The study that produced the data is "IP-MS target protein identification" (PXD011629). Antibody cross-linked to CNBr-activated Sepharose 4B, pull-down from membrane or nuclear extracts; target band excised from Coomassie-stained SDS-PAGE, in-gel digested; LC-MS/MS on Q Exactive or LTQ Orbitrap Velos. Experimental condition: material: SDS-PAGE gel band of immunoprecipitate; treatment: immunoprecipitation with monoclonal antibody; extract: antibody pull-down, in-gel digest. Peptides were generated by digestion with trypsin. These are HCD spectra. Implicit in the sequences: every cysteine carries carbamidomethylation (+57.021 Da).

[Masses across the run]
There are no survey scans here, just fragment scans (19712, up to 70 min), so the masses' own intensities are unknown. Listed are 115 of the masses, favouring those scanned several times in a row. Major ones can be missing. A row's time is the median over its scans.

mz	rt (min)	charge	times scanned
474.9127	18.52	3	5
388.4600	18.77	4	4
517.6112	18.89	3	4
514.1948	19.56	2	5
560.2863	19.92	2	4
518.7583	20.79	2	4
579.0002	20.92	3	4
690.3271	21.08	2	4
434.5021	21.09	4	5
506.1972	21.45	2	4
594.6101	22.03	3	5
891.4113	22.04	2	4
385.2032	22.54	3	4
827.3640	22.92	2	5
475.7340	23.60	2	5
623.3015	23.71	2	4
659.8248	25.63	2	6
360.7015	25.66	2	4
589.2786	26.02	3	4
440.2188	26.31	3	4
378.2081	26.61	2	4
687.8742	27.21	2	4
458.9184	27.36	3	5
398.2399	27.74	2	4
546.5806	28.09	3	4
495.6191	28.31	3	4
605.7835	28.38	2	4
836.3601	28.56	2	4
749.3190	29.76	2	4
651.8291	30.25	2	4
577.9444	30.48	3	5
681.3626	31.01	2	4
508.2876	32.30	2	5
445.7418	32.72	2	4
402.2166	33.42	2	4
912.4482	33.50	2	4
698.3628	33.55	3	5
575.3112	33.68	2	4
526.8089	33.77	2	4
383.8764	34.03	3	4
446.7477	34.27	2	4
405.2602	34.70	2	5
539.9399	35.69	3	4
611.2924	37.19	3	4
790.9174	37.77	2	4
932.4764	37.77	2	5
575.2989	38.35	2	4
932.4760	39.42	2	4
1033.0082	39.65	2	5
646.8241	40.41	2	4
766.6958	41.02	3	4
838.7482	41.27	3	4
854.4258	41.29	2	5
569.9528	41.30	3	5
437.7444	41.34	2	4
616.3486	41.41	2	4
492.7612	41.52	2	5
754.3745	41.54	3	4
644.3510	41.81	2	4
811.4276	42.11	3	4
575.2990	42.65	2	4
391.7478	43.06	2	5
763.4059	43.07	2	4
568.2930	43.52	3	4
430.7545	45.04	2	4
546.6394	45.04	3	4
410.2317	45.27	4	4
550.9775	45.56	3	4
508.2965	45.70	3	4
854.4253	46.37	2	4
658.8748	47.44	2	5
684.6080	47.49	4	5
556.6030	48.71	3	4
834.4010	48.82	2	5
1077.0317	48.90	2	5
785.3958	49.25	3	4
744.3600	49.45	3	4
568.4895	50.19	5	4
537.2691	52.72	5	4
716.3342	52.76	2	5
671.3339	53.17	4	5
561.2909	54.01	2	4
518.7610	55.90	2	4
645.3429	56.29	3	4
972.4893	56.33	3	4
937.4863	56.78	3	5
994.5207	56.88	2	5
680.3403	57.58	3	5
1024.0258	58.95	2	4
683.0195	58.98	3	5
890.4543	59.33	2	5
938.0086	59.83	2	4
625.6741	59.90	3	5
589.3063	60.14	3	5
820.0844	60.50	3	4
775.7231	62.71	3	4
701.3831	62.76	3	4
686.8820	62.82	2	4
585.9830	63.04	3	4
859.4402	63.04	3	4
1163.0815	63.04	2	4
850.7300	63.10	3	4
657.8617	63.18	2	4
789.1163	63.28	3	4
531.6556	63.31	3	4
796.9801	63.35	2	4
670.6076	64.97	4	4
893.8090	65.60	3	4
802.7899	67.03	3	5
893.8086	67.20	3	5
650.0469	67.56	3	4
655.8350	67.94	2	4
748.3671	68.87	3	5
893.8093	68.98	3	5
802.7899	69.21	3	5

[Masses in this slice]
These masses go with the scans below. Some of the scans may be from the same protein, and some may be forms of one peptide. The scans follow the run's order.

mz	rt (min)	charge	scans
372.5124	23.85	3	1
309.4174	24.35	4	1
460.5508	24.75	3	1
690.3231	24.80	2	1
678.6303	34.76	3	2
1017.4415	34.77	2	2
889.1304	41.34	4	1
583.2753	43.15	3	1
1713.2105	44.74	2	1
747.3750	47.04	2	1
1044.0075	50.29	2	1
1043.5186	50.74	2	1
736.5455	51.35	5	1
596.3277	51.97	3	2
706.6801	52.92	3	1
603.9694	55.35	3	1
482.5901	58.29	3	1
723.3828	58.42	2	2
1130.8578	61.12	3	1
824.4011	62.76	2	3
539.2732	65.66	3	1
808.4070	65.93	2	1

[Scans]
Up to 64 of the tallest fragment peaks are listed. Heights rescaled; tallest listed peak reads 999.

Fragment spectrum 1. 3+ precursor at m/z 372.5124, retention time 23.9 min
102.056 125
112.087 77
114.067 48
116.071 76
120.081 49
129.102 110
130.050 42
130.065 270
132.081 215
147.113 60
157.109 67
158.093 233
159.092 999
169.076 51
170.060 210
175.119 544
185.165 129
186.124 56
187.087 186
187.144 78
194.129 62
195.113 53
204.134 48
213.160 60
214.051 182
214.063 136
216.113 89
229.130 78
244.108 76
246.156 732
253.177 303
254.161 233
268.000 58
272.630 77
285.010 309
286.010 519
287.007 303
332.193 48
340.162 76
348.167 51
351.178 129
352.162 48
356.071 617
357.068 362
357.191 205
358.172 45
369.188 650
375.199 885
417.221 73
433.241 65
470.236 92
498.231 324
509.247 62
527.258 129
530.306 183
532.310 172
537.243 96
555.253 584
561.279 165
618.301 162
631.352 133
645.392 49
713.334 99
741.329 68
Shortlist:
1. RPDEGWEAR (prob. 0.99)
Assigned peaks: y1+ 175.12, y2+ 246.16, y3+ 375.20, y4+ 561.28, y5+ 618.30, b2+ 254.16, b3+ 369.19, b4+ 498.23, b5+ 555.25, b6+ 741.33, y1-H2O+ 157.11, y1-NH3+ 158.09, y2-NH3+ 229.13, y3-H2O+ 357.19, y3-NH3+ 358.17, y4-NH3++ 272.63, b3-H2O+ 351.18, b3-NH3+ 352.16, b5-H2O+ 537.24, a4+ 470.24, a5+ 527.26, a6+ 713.33, GW-CO internal 216.11, GW internal 244.11, imm E 102.06, imm R-NH3 112.09, imm W 159.09

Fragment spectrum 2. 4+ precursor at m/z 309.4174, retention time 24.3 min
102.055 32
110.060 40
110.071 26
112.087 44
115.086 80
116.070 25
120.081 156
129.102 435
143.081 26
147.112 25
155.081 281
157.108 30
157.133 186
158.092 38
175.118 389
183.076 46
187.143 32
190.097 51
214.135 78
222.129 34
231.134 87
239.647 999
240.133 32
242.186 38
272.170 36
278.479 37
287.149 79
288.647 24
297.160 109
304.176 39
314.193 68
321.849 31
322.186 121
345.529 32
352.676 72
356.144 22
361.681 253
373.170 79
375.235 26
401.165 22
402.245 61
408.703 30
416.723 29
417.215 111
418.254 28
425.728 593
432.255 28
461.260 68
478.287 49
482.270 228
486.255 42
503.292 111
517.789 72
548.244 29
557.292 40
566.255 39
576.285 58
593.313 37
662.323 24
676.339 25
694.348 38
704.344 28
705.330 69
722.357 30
Shortlist:
1. EAALKEDFRR (prob. 0.99)
Assigned peaks: y1+ 175.12, y3+ 478.29, y3++ 239.65, y4+ 593.31, y4++ 297.16, y5+ 722.36, y5++ 361.68, y6++ 425.73, y7++ 482.27, y7+++ 321.85, y8++ 517.79, y8+++ 345.53, y1-H2O+ 157.11, y1-NH3+ 158.09, y2-NH3+ 314.19, y3-NH3+ 461.26, y3-NH3++ 231.13, y4-NH3+ 576.29, y4-NH3++ 288.65, y5-H2O+ 704.34, y5-NH3+ 705.33, y5-H2O++ 352.68, y6-H2O++ 416.72, y6-NH3++ 417.22, b2-H2O+ 183.08, a1+ 102.06, AA-CO internal 115.09, AA internal 143.08, LK internal 242.19, FR internal 304.18, KED internal 373.17, LKED internal 486.26, EDFR internal 548.24, imm R-NH3 112.09, imm F 120.08

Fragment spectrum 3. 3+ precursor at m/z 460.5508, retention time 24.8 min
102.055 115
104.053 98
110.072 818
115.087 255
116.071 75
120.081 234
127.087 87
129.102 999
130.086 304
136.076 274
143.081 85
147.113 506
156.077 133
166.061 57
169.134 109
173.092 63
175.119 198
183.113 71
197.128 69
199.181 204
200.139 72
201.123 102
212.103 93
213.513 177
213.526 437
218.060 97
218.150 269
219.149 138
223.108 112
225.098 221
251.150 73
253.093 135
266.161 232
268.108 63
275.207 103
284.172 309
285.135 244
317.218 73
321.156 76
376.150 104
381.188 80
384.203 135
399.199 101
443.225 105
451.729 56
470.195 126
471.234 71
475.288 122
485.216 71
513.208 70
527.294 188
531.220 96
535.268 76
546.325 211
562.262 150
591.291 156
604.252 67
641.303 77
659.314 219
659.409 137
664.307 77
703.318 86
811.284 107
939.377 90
Shortlist:
1. VFHSYSPYDHK (prob. 0.99)
Assigned peaks: y1+ 147.11, y2+ 284.17, y3+ 399.20, y4+ 562.26, y5+ 659.31, b3+ 384.20, b4+ 471.23, y1-H2O+ 129.10, y1-NH3+ 130.09, y2-H2O+ 266.16, y3-H2O+ 381.19, y5-H2O+ 641.30, y5-H2O++ 321.16, b6-H2O+ 703.32, a2+ 219.15, PYD internal 376.15, PYDH internal 513.21, imm H 110.07, imm F 120.08, imm Y 136.08

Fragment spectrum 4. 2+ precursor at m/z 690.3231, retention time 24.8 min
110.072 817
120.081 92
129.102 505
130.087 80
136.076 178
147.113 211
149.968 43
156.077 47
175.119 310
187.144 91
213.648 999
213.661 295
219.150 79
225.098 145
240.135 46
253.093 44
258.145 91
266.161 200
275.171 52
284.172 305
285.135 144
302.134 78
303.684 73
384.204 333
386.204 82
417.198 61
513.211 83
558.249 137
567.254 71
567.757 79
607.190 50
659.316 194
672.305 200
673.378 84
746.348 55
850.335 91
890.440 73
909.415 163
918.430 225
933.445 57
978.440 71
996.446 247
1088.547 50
The same neutral mass as scan 3, in a different charge state and at about the same time. Recurring here: scan 3's b3+, y1+, y2+ and y5+.
Shortlist:
1. VFHSYSPYDHK (prob. 0.99)
Assigned peaks: y1+ 147.11, y2+ 284.17, y5+ 659.32, y6+ 746.35, y7+ 909.42, y8+ 996.45, y9++ 567.25, b3+ 384.20, y1-H2O+ 129.10, y1-NH3+ 130.09, y2-H2O+ 266.16, y8-H2O+ 978.44, y9-H2O++ 558.25, a2+ 219.15, HS internal 225.10, DH internal 253.09, FH internal 285.14, PYDH internal 513.21, imm H 110.07, imm F 120.08, imm Y 136.08, y9++ 13C 567.76

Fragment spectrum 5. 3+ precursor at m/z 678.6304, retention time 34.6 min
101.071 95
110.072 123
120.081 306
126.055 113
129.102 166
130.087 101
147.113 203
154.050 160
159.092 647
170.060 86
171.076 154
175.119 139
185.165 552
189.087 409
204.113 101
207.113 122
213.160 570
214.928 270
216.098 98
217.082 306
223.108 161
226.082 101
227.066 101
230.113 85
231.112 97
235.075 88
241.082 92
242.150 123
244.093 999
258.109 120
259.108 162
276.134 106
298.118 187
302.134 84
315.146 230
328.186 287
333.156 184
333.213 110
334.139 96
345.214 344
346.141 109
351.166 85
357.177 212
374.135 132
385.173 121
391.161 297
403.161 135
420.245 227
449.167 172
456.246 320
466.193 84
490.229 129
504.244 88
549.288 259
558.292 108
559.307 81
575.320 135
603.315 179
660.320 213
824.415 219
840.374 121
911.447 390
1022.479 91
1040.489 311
Shortlist:
1. SEWQSM[Oxidation]TQESFQESSVK (prob. 0.99)
Assigned peaks: y1+ 147.11, y3+ 333.21, y4+ 420.25, y5+ 549.29, y7+ 824.42, y8+ 911.45, y9+ 1040.49, b2+ 217.08, b3+ 403.16, y1-H2O+ 129.10, y1-NH3+ 130.09, y6-NH3+ 660.32, y9-H2O+ 1022.48, a2+ 189.09, imm Q 101.07, imm F 120.08, imm W 159.09

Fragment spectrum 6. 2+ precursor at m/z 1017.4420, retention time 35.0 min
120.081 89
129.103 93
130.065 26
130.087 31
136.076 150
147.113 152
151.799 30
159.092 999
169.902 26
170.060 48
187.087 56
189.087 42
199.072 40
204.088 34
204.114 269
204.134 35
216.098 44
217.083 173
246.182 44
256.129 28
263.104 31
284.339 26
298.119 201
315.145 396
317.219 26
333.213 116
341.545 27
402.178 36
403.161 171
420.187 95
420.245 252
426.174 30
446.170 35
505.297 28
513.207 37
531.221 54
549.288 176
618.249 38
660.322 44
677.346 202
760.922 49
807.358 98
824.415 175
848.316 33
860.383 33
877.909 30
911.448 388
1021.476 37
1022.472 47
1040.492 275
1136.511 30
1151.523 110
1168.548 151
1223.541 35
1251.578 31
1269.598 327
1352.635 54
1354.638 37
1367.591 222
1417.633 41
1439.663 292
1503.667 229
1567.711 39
Same neutral mass as scan 5, at another charge and at about the same time. The peaks in common include that scan's b3+, y1+, y3+, y4+, y5+, y7+, y8+ and y9+.
Shortlist:
1. SEWQSM[Oxidation]TQESFQESSVK (prob. 0.99)
Assigned peaks: y1+ 147.11, y2+ 246.18, y3+ 333.21, y4+ 420.25, y5+ 549.29, y6+ 677.35, y7+ 824.42, y8+ 911.45, y9+ 1040.49, y10+ 1168.55, y11+ 1269.60, y13+ 1503.67, b2+ 217.08, b3+ 403.16, b4+ 531.22, b5+ 618.25, y1-H2O+ 129.10, y1-NH3+ 130.09, y6-NH3+ 660.32, y9-H2O+ 1022.47, y10-NH3+ 1151.52, y11-H2O+ 1251.58, y12-CH4SO+ 1352.64, y13-CH4SO+ 1439.66, y14-H2O++ 807.36, b2-H2O+ 199.07, b4-H2O+ 513.21, b7-H2O+ 848.32, a2+ 189.09, QS internal 216.10, WQ internal 315.15, WQS internal 402.18, imm F 120.08, imm W 159.09

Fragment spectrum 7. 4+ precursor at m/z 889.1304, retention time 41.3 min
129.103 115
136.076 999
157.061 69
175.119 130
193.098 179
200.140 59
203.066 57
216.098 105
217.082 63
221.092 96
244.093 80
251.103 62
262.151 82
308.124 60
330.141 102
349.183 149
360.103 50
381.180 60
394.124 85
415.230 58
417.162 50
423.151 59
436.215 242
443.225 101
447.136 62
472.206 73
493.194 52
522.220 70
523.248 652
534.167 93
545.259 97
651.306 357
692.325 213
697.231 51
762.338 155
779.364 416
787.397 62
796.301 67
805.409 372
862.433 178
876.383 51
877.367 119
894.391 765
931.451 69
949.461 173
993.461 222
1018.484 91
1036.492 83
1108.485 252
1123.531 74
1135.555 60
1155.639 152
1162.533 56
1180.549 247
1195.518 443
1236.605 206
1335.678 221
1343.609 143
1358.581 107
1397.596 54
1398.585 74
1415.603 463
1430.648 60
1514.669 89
Shortlist:
1. KATEDFLGSSSGYSSEDDYVGYSDVDQQSSSSR (prob. 0.99)
Assigned peaks: y1+ 175.12, y2+ 262.15, y3+ 349.18, y4+ 436.22, y5+ 523.25, y6+ 651.31, y7+ 779.36, y8+ 894.39, y9+ 993.46, y10+ 1108.49, y11+ 1195.52, y12+ 1358.58, y13+ 1415.60, y14+ 1514.67, b2+ 200.14, b5+ 545.26, b6+ 692.33, b7+ 805.41, b8+ 862.43, b9+ 949.46, b10+ 1036.49, b11+ 1123.53, b12+ 1180.55, b13+ 1343.61, b14+ 1430.65, y7-NH3+ 762.34, y7-H2O++ 381.18, y8-H2O+ 876.38, y8-NH3+ 877.37, y13-H2O+ 1397.60, y13-NH3+ 1398.59, b7-H2O+ 787.40, b9-H2O+ 931.45, b10-H2O+ 1018.48, b12-H2O+ 1162.53, GY-CO internal 193.10, SD internal 203.07, SE internal 217.08, GY internal 221.09, DQ internal 244.09, YS internal 251.10, SGY internal 308.12, EDD internal 360.10, DDY internal 394.12, ATED internal 417.16, GYSD internal 423.15, SEDD internal 447.14, TEDF internal 493.19, imm Y 136.08
Probably mixed in: SQNIVTDSSSLSAEAIR/2 at m/z 889.45, with b2+ 216.10, b3+ 330.14, b4+ 443.23, y11+ 1135.56, y12+ 1236.61, y13+ 1335.68

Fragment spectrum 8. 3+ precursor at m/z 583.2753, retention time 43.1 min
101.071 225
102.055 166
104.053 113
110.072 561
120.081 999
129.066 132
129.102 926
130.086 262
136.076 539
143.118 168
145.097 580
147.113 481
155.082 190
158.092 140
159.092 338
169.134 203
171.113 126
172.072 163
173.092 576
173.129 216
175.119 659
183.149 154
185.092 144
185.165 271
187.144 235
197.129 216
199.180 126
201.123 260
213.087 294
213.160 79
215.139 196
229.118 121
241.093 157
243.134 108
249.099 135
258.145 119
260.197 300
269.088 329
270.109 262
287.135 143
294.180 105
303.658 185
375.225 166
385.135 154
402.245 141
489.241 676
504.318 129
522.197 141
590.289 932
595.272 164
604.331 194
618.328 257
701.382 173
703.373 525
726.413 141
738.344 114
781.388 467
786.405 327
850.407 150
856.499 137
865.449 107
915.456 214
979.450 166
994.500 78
Shortlist:
1. TAVDGPDLEM[Oxidation]LTGQER (prob. 0.90)
Assigned peaks: y1+ 175.12, y4+ 489.24, y5+ 590.29, y6+ 703.37, y7+ 850.41, y8+ 979.45, b2+ 173.09, y1-NH3+ 158.09, y2-NH3+ 287.14, y7-CH4SO+ 786.41, y8-CH4SO+ 915.46, b2-H2O+ 155.08, a2+ 145.10, DGP internal 270.11, DGPD internal 385.14, imm Q 101.07, imm E 102.06, imm M 104.05

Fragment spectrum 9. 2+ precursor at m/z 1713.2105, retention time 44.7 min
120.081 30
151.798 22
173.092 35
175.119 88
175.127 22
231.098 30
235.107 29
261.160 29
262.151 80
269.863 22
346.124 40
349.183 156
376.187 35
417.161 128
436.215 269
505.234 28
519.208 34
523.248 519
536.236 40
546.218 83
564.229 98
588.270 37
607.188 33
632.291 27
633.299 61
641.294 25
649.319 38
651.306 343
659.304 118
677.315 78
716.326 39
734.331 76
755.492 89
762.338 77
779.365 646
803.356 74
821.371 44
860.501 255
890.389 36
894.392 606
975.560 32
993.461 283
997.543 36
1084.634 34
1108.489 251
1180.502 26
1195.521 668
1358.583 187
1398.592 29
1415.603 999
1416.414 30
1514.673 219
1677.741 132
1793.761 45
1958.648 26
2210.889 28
Relative to scan 7, this peptide measures about 128.09 Da lighter. Recurring here: scan 7's y7+, y8+, y9+, y10+, y11+, y12+, y13+ and y14+. Shifted by that mass: scan 7's b6+ to 564.23 (b5+ here), b7+ to 677.32 (b6+ here), b8+ to 734.33 (b7+ here), b9+ to 821.37 (b8+ here).
Shortlist:
1. ATEDFLGSSSGYSSEDDYVGYSDVDQQSSSSR (prob. 0.99)
Assigned peaks: y1+ 175.12, y2+ 262.15, y3+ 349.18, y4+ 436.22, y5+ 523.25, y6+ 651.31, y7+ 779.37, y8+ 894.39, y9+ 993.46, y10+ 1108.49, y11+ 1195.52, y12+ 1358.58, y13+ 1415.60, y14+ 1514.67, y15+ 1677.74, y20+ 2210.89, b2+ 173.09, b4+ 417.16, b5+ 564.23, b6+ 677.32, b7+ 734.33, b8+ 821.37, y5-H2O+ 505.23, y6-H2O+ 633.30, y7-NH3+ 762.34, b5-H2O+ 546.22, b6-H2O+ 659.30, b7-H2O+ 716.33, b8-H2O+ 803.36, b9-H2O+ 890.39, a5+ 536.24, a6+ 649.32, TE internal 231.10, FL internal 261.16, TED internal 346.12, DFL internal 376.19, imm F 120.08

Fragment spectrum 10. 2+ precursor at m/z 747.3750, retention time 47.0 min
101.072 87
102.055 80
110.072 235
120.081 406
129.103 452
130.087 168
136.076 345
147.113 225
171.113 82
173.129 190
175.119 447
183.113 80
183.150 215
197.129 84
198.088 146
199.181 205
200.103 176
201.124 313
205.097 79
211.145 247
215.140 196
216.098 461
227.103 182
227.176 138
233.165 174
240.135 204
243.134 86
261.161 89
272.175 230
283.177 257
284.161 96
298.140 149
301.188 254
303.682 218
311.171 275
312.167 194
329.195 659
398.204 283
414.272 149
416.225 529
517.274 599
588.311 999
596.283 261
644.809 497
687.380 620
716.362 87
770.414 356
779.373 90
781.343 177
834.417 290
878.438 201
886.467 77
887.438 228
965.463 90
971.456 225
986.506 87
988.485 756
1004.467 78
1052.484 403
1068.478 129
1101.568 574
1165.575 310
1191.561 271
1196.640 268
Shortlist:
1. AGSLLW[Dioxidation]M[Oxidation]VATSPGR (prob. 0.90)
Assigned peaks: y1+ 175.12, y3+ 329.20, y4+ 416.23, y5+ 517.27, y6+ 588.31, y7+ 687.38, y8+ 834.42, y9+ 1052.48, b3+ 216.10, y3-NH3+ 312.17, y8-CH4SO+ 770.41, y9-CH4SO+ 988.49, y10-CH4SO+ 1101.57, b3-H2O+ 198.09, b4-H2O+ 311.17, a2+ 101.07

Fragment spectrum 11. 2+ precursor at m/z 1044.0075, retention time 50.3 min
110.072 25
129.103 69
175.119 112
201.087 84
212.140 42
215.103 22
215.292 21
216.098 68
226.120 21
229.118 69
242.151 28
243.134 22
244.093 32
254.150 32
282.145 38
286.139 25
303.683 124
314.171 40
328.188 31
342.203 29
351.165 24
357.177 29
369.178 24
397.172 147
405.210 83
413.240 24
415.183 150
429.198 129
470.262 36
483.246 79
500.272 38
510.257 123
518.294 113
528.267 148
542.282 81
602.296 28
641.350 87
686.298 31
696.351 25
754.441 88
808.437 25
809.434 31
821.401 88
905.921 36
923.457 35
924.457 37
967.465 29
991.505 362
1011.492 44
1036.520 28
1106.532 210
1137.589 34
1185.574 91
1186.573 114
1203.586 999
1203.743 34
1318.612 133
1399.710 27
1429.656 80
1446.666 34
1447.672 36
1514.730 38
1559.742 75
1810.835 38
Shortlist:
1. EAVDLLQDPN[Deamidated]GLSTDITER (prob. 0.99)
Assigned peaks: y1+ 175.12, y3+ 405.21, y4+ 518.29, y7+ 821.40, y9+ 991.51, y10+ 1106.53, y11+ 1203.59, y11++ 602.30, y12+ 1318.61, y13+ 1446.67, b2+ 201.09, b4+ 415.18, b5+ 528.27, b6+ 641.35, y11-H2O+ 1185.57, y13-NH3+ 1429.66, b3-H2O+ 282.15, b4-H2O+ 397.17, b5-H2O+ 510.26, a5+ 500.27, VD internal 215.10, QD-CO internal 216.10, DL internal 229.12, LQ internal 242.15, QD internal 244.09, AVD internal 286.14, VDL internal 328.19, DLL internal 342.20, LQD internal 357.18, DLLQ internal 470.26, y11-H2O+ 13C 1186.57, y13+ 13C 1447.67

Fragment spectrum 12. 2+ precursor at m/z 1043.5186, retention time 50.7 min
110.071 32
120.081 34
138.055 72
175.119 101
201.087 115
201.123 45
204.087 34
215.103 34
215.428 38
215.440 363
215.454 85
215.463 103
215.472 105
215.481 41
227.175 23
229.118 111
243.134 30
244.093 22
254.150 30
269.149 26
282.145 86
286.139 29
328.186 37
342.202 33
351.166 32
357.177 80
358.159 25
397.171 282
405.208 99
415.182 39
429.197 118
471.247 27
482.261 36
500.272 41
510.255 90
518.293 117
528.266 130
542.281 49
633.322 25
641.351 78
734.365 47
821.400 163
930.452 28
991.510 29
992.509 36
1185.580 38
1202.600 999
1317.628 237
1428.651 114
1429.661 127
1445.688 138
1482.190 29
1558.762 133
Compared with scan 11, this peptide measures about 0.98 Da lighter. The peaks in common include that scan's b4+, b5+, b6+, y1+, y3+, y4+, y7+ and y9+. Moved by the same mass: that scan's y11+ to 1202.60, y12+ to 1317.63, y13+ to 1445.69.
Shortlist:
1. EAVDLLQDPNGLSTDITER (prob. 0.99)
Assigned peaks: y1+ 175.12, y3+ 405.21, y4+ 518.29, y5+ 633.32, y6+ 734.37, y7+ 821.40, y9+ 991.51, y11+ 1202.60, y12+ 1317.63, y13+ 1445.69, y14+ 1558.76, b2+ 201.09, b4+ 415.18, b5+ 528.27, b6+ 641.35, y11-NH3+ 1185.58, y13-NH3+ 1428.65, b3-H2O+ 282.15, b4-H2O+ 397.17, b5-H2O+ 510.26, a5+ 500.27, LS internal 201.12, VD internal 215.10, LL internal 227.18, DL internal 229.12, QD internal 244.09, AVD internal 286.14, VDL internal 328.19, DLL internal 342.20, LQD internal 357.18, y13-NH3+ 13C 1429.66

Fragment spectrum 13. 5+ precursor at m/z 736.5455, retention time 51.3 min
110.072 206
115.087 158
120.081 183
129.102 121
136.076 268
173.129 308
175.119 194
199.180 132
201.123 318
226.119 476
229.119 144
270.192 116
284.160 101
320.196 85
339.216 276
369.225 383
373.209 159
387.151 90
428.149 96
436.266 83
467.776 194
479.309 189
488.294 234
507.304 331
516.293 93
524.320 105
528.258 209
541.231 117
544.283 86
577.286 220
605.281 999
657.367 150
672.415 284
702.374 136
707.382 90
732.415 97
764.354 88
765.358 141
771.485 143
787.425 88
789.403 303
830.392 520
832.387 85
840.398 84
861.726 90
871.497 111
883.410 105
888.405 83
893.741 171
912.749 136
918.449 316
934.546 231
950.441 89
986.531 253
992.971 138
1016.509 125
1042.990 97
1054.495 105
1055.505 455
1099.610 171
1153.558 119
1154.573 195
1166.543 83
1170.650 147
Shortlist:
1. RLS[Phospho]PAPQLGPSSDAHTSYYSESLVHESWFPPR (prob. 0.98)
Assigned peaks: y1+ 175.12, y3+ 369.23, y4+ 516.29, y5+ 702.37, y6+ 789.40, y7+ 918.45, y8+ 1055.51, y8++ 528.26, y9+ 1154.57, y17++ 1042.99, y21+++ 832.39, y23+++ 893.74, y24+++ 912.75, y25+++ 950.44, b2+ 270.19, b5+ 605.28, b7+ 830.39, b3-H3PO4+ 339.22, b4-H3PO4+ 436.27, b5-H3PO4+ 507.30, b7-H3PO4+ 732.42, a5+ 577.29, SL-CO internal 173.13, SL internal 201.12, PQ internal 226.12, PSSD internal 387.15, imm H 110.07, imm F 120.08, imm Y 136.08

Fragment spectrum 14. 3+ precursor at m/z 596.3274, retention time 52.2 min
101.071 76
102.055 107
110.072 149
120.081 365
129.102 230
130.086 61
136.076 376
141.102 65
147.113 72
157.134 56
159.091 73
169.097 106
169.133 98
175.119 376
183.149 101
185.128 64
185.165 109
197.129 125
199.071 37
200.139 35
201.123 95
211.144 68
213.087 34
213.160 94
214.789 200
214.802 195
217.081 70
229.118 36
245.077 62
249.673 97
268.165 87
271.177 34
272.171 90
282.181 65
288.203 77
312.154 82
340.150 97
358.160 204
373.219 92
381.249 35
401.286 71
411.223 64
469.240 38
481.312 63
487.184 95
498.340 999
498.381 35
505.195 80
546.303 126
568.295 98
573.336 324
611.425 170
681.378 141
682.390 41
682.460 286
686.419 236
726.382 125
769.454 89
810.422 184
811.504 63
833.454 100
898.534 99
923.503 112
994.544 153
Shortlist:
1. VLAQQGEYSEAIPILR (prob. 0.99)
Assigned peaks: y1+ 175.12, y2+ 288.20, y3+ 401.29, y4+ 498.34, y4++ 249.67, y5+ 611.43, y6+ 682.46, y7+ 811.50, y8+ 898.53, b2+ 213.16, b7+ 726.38, y2-NH3+ 271.18, y4-NH3+ 481.31, a2+ 185.17, AIP internal 282.18, EAIP internal 411.22, imm Q 101.07, imm E 102.06, imm Y 136.08

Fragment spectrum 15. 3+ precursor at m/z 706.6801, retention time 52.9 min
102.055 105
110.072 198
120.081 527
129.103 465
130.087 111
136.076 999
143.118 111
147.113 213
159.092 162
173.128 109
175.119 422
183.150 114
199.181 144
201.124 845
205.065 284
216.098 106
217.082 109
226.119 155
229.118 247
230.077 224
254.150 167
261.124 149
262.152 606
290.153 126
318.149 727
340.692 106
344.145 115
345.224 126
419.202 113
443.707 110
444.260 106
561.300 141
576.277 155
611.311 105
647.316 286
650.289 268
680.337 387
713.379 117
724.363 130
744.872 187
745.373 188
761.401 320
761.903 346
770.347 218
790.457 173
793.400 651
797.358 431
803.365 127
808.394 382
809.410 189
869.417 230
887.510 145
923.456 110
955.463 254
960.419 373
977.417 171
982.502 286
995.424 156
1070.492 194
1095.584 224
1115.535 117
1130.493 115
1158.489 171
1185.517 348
Shortlist:
1. LGM[Oxidation]TNPPYILEHLEEM[Oxidation]AK (prob. 0.90)
Assigned peaks: y1+ 147.11, y9+ 1115.54, y12++ 744.87, y13++ 793.40, b3+ 318.15, b4+ 419.20, y1-H2O+ 129.10, y1-NH3+ 130.09, y2-NH3+ 201.12, y7-CH4SO+ 809.41, y13-CH4SO++ 761.40, b3-CH4SO+ 254.15, a2+ 143.12, a3+ 290.15, imm E 102.06, imm H 110.07, imm Y 136.08, y12++ 13C 745.37, y13-CH4SO++ 13C 761.90
Probably mixed in: RFDIDSCTYYFSWDSR/3 at m/z 706.64, with y1+ 175.12, y2+ 262.15, b5+ 647.32, y5+ 650.29, y6+ 797.36, y7+ 960.42, b8+ 995.42, b9+ 1158.49

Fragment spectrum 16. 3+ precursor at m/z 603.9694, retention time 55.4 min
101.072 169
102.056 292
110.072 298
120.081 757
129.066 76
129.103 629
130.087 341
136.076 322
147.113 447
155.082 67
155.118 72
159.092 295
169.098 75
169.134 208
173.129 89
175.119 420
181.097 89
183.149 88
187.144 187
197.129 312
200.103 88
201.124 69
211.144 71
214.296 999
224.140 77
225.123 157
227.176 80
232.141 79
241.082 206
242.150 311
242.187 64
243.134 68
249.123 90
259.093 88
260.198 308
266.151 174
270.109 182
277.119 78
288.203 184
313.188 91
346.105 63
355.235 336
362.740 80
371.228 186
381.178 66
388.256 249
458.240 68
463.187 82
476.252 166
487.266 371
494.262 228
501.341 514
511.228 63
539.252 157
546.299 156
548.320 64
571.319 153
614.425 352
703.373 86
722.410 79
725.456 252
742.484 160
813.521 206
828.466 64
Shortlist:
1. VDM[Oxidation]TFEEEAQLLQLK (prob. 0.99)
Assigned peaks: y1+ 147.11, y2+ 260.20, y3+ 388.26, y4+ 501.34, y5+ 614.43, y6+ 742.48, y7+ 813.52, b4+ 463.19, y1-H2O+ 129.10, y1-NH3+ 130.09, y2-H2O+ 242.19, y3-NH3+ 371.23, y6-NH3+ 725.46, AQL internal 313.19, QLL internal 355.24, imm Q 101.07, imm E 102.06, imm F 120.08

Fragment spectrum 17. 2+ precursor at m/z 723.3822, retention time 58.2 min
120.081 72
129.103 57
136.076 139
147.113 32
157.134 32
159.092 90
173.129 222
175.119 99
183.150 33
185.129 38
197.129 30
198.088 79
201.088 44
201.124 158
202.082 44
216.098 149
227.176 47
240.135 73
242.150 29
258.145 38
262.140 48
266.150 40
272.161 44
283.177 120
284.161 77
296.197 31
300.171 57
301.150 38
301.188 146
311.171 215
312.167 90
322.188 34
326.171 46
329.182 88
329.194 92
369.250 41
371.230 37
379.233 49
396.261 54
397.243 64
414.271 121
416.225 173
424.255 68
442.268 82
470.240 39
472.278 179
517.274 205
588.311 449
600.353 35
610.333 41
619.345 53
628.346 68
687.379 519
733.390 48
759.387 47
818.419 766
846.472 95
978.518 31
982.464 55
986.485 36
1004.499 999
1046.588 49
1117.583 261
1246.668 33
Relative to scan 10, this peptide measures about 47.99 Da lighter. Recurring here: scan 10's b3+, y1+, y3+, y4+, y5+, y6+ and y7+. Moved by the same mass: scan 10's y9+ to 1004.50.
Shortlist:
1. AGSLLWMVATSPGR (prob. 0.99)
Assigned peaks: y1+ 175.12, y3+ 329.19, y4+ 416.23, y5+ 517.27, y6+ 588.31, y7+ 687.38, y8+ 818.42, y9+ 1004.50, b3+ 216.10, b4+ 329.18, b5+ 442.27, b6+ 628.35, b7+ 759.39, y3-NH3+ 312.17, y9-H2O+ 986.49, b3-H2O+ 198.09, b4-H2O+ 311.17, b5-H2O+ 424.26, b6-H2O+ 610.33, a4+ 301.19, a5+ 414.27, a6+ 600.35, SL-CO internal 173.13, SL internal 201.12, LL internal 227.18, GSL-H2O internal 240.14, GSL internal 258.15, VAT internal 272.16, LW internal 300.17, GSLL internal 371.23, imm W 159.09

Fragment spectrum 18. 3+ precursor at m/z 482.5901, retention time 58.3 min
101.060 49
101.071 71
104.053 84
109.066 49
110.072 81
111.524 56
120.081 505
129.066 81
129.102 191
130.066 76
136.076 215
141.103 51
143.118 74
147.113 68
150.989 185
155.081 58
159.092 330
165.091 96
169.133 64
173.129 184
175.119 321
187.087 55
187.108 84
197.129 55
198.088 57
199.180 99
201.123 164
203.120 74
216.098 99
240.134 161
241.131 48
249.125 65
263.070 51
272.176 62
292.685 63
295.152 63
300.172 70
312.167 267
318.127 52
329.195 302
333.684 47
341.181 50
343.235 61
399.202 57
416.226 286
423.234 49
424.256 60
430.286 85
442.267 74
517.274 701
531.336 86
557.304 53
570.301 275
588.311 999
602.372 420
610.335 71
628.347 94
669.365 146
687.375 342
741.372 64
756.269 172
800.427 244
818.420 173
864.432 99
The same neutral mass as scan 17, at another charge and at about the same time. Recurring here: scan 17's b6+, y1+, y3+, y4+, y5+, y6+, y7+ and y8+.
Shortlist:
1. AGSLLWMVATSPGR (prob. 0.99)
Assigned peaks: y1+ 175.12, y3+ 329.20, y4+ 416.23, y5+ 517.27, y6+ 588.31, y7+ 687.38, y8+ 818.42, b2+ 129.07, b3+ 216.10, b5+ 442.27, b6+ 628.35, y3-NH3+ 312.17, y4-NH3+ 399.20, y6-H2O+ 570.30, y7-H2O+ 669.37, b3-H2O+ 198.09, b5-H2O+ 424.26, b6-H2O+ 610.34, b7-H2O+ 741.37, a2+ 101.07, PG internal 155.08, SL-CO internal 173.13, SL internal 201.12, LW-CO internal 272.18, LW internal 300.17, WM internal 318.13, imm M 104.05, imm W 159.09

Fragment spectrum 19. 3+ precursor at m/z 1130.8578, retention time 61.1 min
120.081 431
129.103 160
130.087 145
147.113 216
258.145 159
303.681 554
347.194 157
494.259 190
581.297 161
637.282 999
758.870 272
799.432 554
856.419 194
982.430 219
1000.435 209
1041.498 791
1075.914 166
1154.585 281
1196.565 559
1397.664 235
Shortlist:
1. AFFGTM[Oxidation]DTLPPPTEDPM[Oxidation]INEIGQFQSFAEK (prob. 0.90)
Assigned peaks: y1+ 147.11, y3+ 347.19, y4+ 494.26, y5+ 581.30, y7+ 856.42, y9+ 1041.50, y10+ 1154.59, y12+ 1397.66, b9+ 1000.44, y1-H2O+ 129.10, y1-NH3+ 130.09, y2-H2O+ 258.15, b9-H2O+ 982.43, PPPTED internal 637.28, imm F 120.08

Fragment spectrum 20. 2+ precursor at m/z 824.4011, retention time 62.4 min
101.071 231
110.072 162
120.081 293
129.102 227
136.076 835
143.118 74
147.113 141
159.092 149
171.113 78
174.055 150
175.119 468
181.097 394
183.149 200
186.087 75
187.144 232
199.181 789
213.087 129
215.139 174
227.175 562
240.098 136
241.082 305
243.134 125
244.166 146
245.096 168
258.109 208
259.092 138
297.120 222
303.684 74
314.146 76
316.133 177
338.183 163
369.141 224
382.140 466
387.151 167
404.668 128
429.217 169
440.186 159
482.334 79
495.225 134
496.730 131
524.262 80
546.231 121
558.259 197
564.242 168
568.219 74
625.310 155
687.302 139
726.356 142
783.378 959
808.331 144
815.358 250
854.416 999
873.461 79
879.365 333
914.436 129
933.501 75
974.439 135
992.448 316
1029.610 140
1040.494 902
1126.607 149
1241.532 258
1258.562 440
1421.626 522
Shortlist:
1. LLYW[Dioxidation]WAGTTWYR (prob. 0.90)
Assigned peaks: y1+ 175.12, y2+ 338.18, y3+ 524.26, y4+ 625.31, y5+ 726.36, y6+ 783.38, y7+ 854.42, y8+ 1040.49, y9+ 1258.56, y10+ 1421.63, b2+ 227.18, y9-NH3+ 1241.53, a2+ 199.18, YW[Dioxidation] internal 382.14, LYW[Dioxidation] internal 495.23, YW[Dioxidation]W internal 568.22, imm Y 136.08, imm W 159.09

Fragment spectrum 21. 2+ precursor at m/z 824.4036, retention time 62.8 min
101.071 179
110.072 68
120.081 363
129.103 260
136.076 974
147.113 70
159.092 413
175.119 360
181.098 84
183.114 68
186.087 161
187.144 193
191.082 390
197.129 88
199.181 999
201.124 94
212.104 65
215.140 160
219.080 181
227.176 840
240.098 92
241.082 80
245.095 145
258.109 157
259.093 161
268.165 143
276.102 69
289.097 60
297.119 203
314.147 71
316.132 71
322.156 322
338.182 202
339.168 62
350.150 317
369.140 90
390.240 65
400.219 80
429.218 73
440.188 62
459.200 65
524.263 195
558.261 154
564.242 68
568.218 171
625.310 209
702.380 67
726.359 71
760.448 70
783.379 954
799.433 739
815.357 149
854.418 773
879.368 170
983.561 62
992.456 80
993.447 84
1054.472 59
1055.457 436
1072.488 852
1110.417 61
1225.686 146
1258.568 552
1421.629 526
Same precursor as scan 20 and at about the same time. A modification may sit on another residue here, which would move the fragments between the two sites. Shared peaks include scan 20's y2+, y3+, y4+, y5+, y6+, y7+, y9+ and y10+.
Shortlist:
1. LLYWW[Dioxidation]AGTTWYR (prob. 0.90)
Assigned peaks: y1+ 175.12, y2+ 338.18, y3+ 524.26, y4+ 625.31, y5+ 726.36, y6+ 783.38, y7+ 854.42, y8+ 1072.49, y9+ 1258.57, y10+ 1421.63, b2+ 227.18, b3+ 390.24, y8-H2O+ 1054.47, y8-NH3+ 1055.46, a2+ 199.18, YW-CO internal 322.16, YW internal 350.15, YWW[Dioxidation] internal 568.22, imm Y 136.08, imm W 159.09

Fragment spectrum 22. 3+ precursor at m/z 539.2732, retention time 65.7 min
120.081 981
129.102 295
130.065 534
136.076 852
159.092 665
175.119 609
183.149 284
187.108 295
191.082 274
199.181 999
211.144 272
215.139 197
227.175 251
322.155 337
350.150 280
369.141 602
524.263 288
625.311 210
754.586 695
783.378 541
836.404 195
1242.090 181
Against scan 20, this peptide measures about 31.99 Da lighter. The peaks in common include scan 20's b2+, y1+, y3+, y4+ and y6+.
Shortlist:
1. LLYWWAGTTWYR (prob. 0.90)
Assigned peaks: y1+ 175.12, y3+ 524.26, y4+ 625.31, y6+ 783.38, b2+ 227.18, y7-H2O+ 836.40, a2+ 199.18, YW-CO internal 322.16, YW internal 350.15, imm Y 136.08, imm W 159.09

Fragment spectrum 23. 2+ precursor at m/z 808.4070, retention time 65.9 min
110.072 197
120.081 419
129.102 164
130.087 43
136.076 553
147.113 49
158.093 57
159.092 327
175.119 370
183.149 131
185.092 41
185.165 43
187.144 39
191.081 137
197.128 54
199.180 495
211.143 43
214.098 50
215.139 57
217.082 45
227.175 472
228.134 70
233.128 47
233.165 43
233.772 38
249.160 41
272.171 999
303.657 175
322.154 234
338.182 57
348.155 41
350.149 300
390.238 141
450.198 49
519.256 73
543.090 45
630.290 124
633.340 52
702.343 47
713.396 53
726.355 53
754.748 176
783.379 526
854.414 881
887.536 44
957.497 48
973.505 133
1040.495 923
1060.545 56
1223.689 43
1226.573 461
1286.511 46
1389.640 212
Same neutral mass as scan 22, at another charge and at about the same time. Recurring here: scan 22's b2+, y1+ and y6+.
Shortlist:
1. LLYWWAGTTWYR (prob. 0.99)
Assigned peaks: y1+ 175.12, y2+ 338.18, y5+ 726.36, y6+ 783.38, y7+ 854.41, y8+ 1040.50, y9+ 1226.57, y10+ 1389.64, b2+ 227.18, b3+ 390.24, y1-NH3+ 158.09, a2+ 199.18, YW-CO internal 322.15, YW internal 350.15, imm Y 136.08, imm W 159.09

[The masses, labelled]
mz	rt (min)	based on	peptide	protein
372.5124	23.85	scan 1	RPDEGWEAR	SUN2
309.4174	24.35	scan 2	EAALKEDFRR	SUN2
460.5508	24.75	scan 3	VFHSYSPYDHK	CDKAL1
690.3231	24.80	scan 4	VFHSYSPYDHK	CDKAL1
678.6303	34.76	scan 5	SEWQSM[Oxidation]TQESFQESSVK	SUN2
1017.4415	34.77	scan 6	SEWQSM[Oxidation]TQESFQESSVK	SUN2
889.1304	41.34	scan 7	KATEDFLGSSSGYSSEDDYVGYSDVDQQSSSSR	SUN2
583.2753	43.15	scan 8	TAVDGPDLEM[Oxidation]LTGQER	FKBP8
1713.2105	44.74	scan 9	ATEDFLGSSSGYSSEDDYVGYSDVDQQSSSSR	SUN2
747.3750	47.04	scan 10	AGSLLW[Dioxidation]M[Oxidation]VATSPGR	SUN2
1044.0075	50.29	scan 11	EAVDLLQDPN[Deamidated]GLSTDITER	LRCH1
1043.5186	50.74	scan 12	EAVDLLQDPNGLSTDITER	LRCH1
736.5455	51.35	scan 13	RLS[Phospho]PAPQLGPSSDAHTSYYSESLVHESWFPPR	SUN2
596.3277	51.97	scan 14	VLAQQGEYSEAIPILR	FKBP8
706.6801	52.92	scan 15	LGM[Oxidation]TNPPYILEHLEEM[Oxidation]AK	CDKAL1
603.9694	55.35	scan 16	VDM[Oxidation]TFEEEAQLLQLK	FKBP8
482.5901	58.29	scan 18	AGSLLWMVATSPGR	SUN2
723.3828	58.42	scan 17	AGSLLWMVATSPGR	SUN2
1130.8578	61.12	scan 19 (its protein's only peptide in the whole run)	AFFGTM[Oxidation]DTLPPPTEDPM[Oxidation]INEIGQFQSFAEK	SLC35G2 (rests on one peptide)
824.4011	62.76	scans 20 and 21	LLYWW[Dioxidation]AGTTWYR	SUN2
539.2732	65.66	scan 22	LLYWWAGTTWYR	SUN2
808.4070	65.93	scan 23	LLYWWAGTTWYR	SUN2

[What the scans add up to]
- Scans 1, 2, 5, 6, 7, 9, 10, 13, 17, 18, 20, 21, 22 and 23: 8 peptides of SUN domain-containing protein 2 (SUN2, Q9UH99, Homo sapiens). These scans cover residues 52-83, 122-154, 162-175, 179-190, 256-264, 340-349 and 393-409 of its 717 residues.
- Scans 3, 4 and 15: 2 peptides of Threonylcarbamoyladenosine tRNA methylthiotransferase (CDKAL1, Q5VV42, Homo sapiens). These scans cover residues 290-307 and 423-433 of its 579 residues.
- Scans 8, 14 and 16: 3 peptides of Peptidyl-prolyl cis-trans isomerase FKBP8 (FKBP8, Q14318, Homo sapiens). These scans cover residues 202-217, 257-271 and 315-330 of its 412 residues.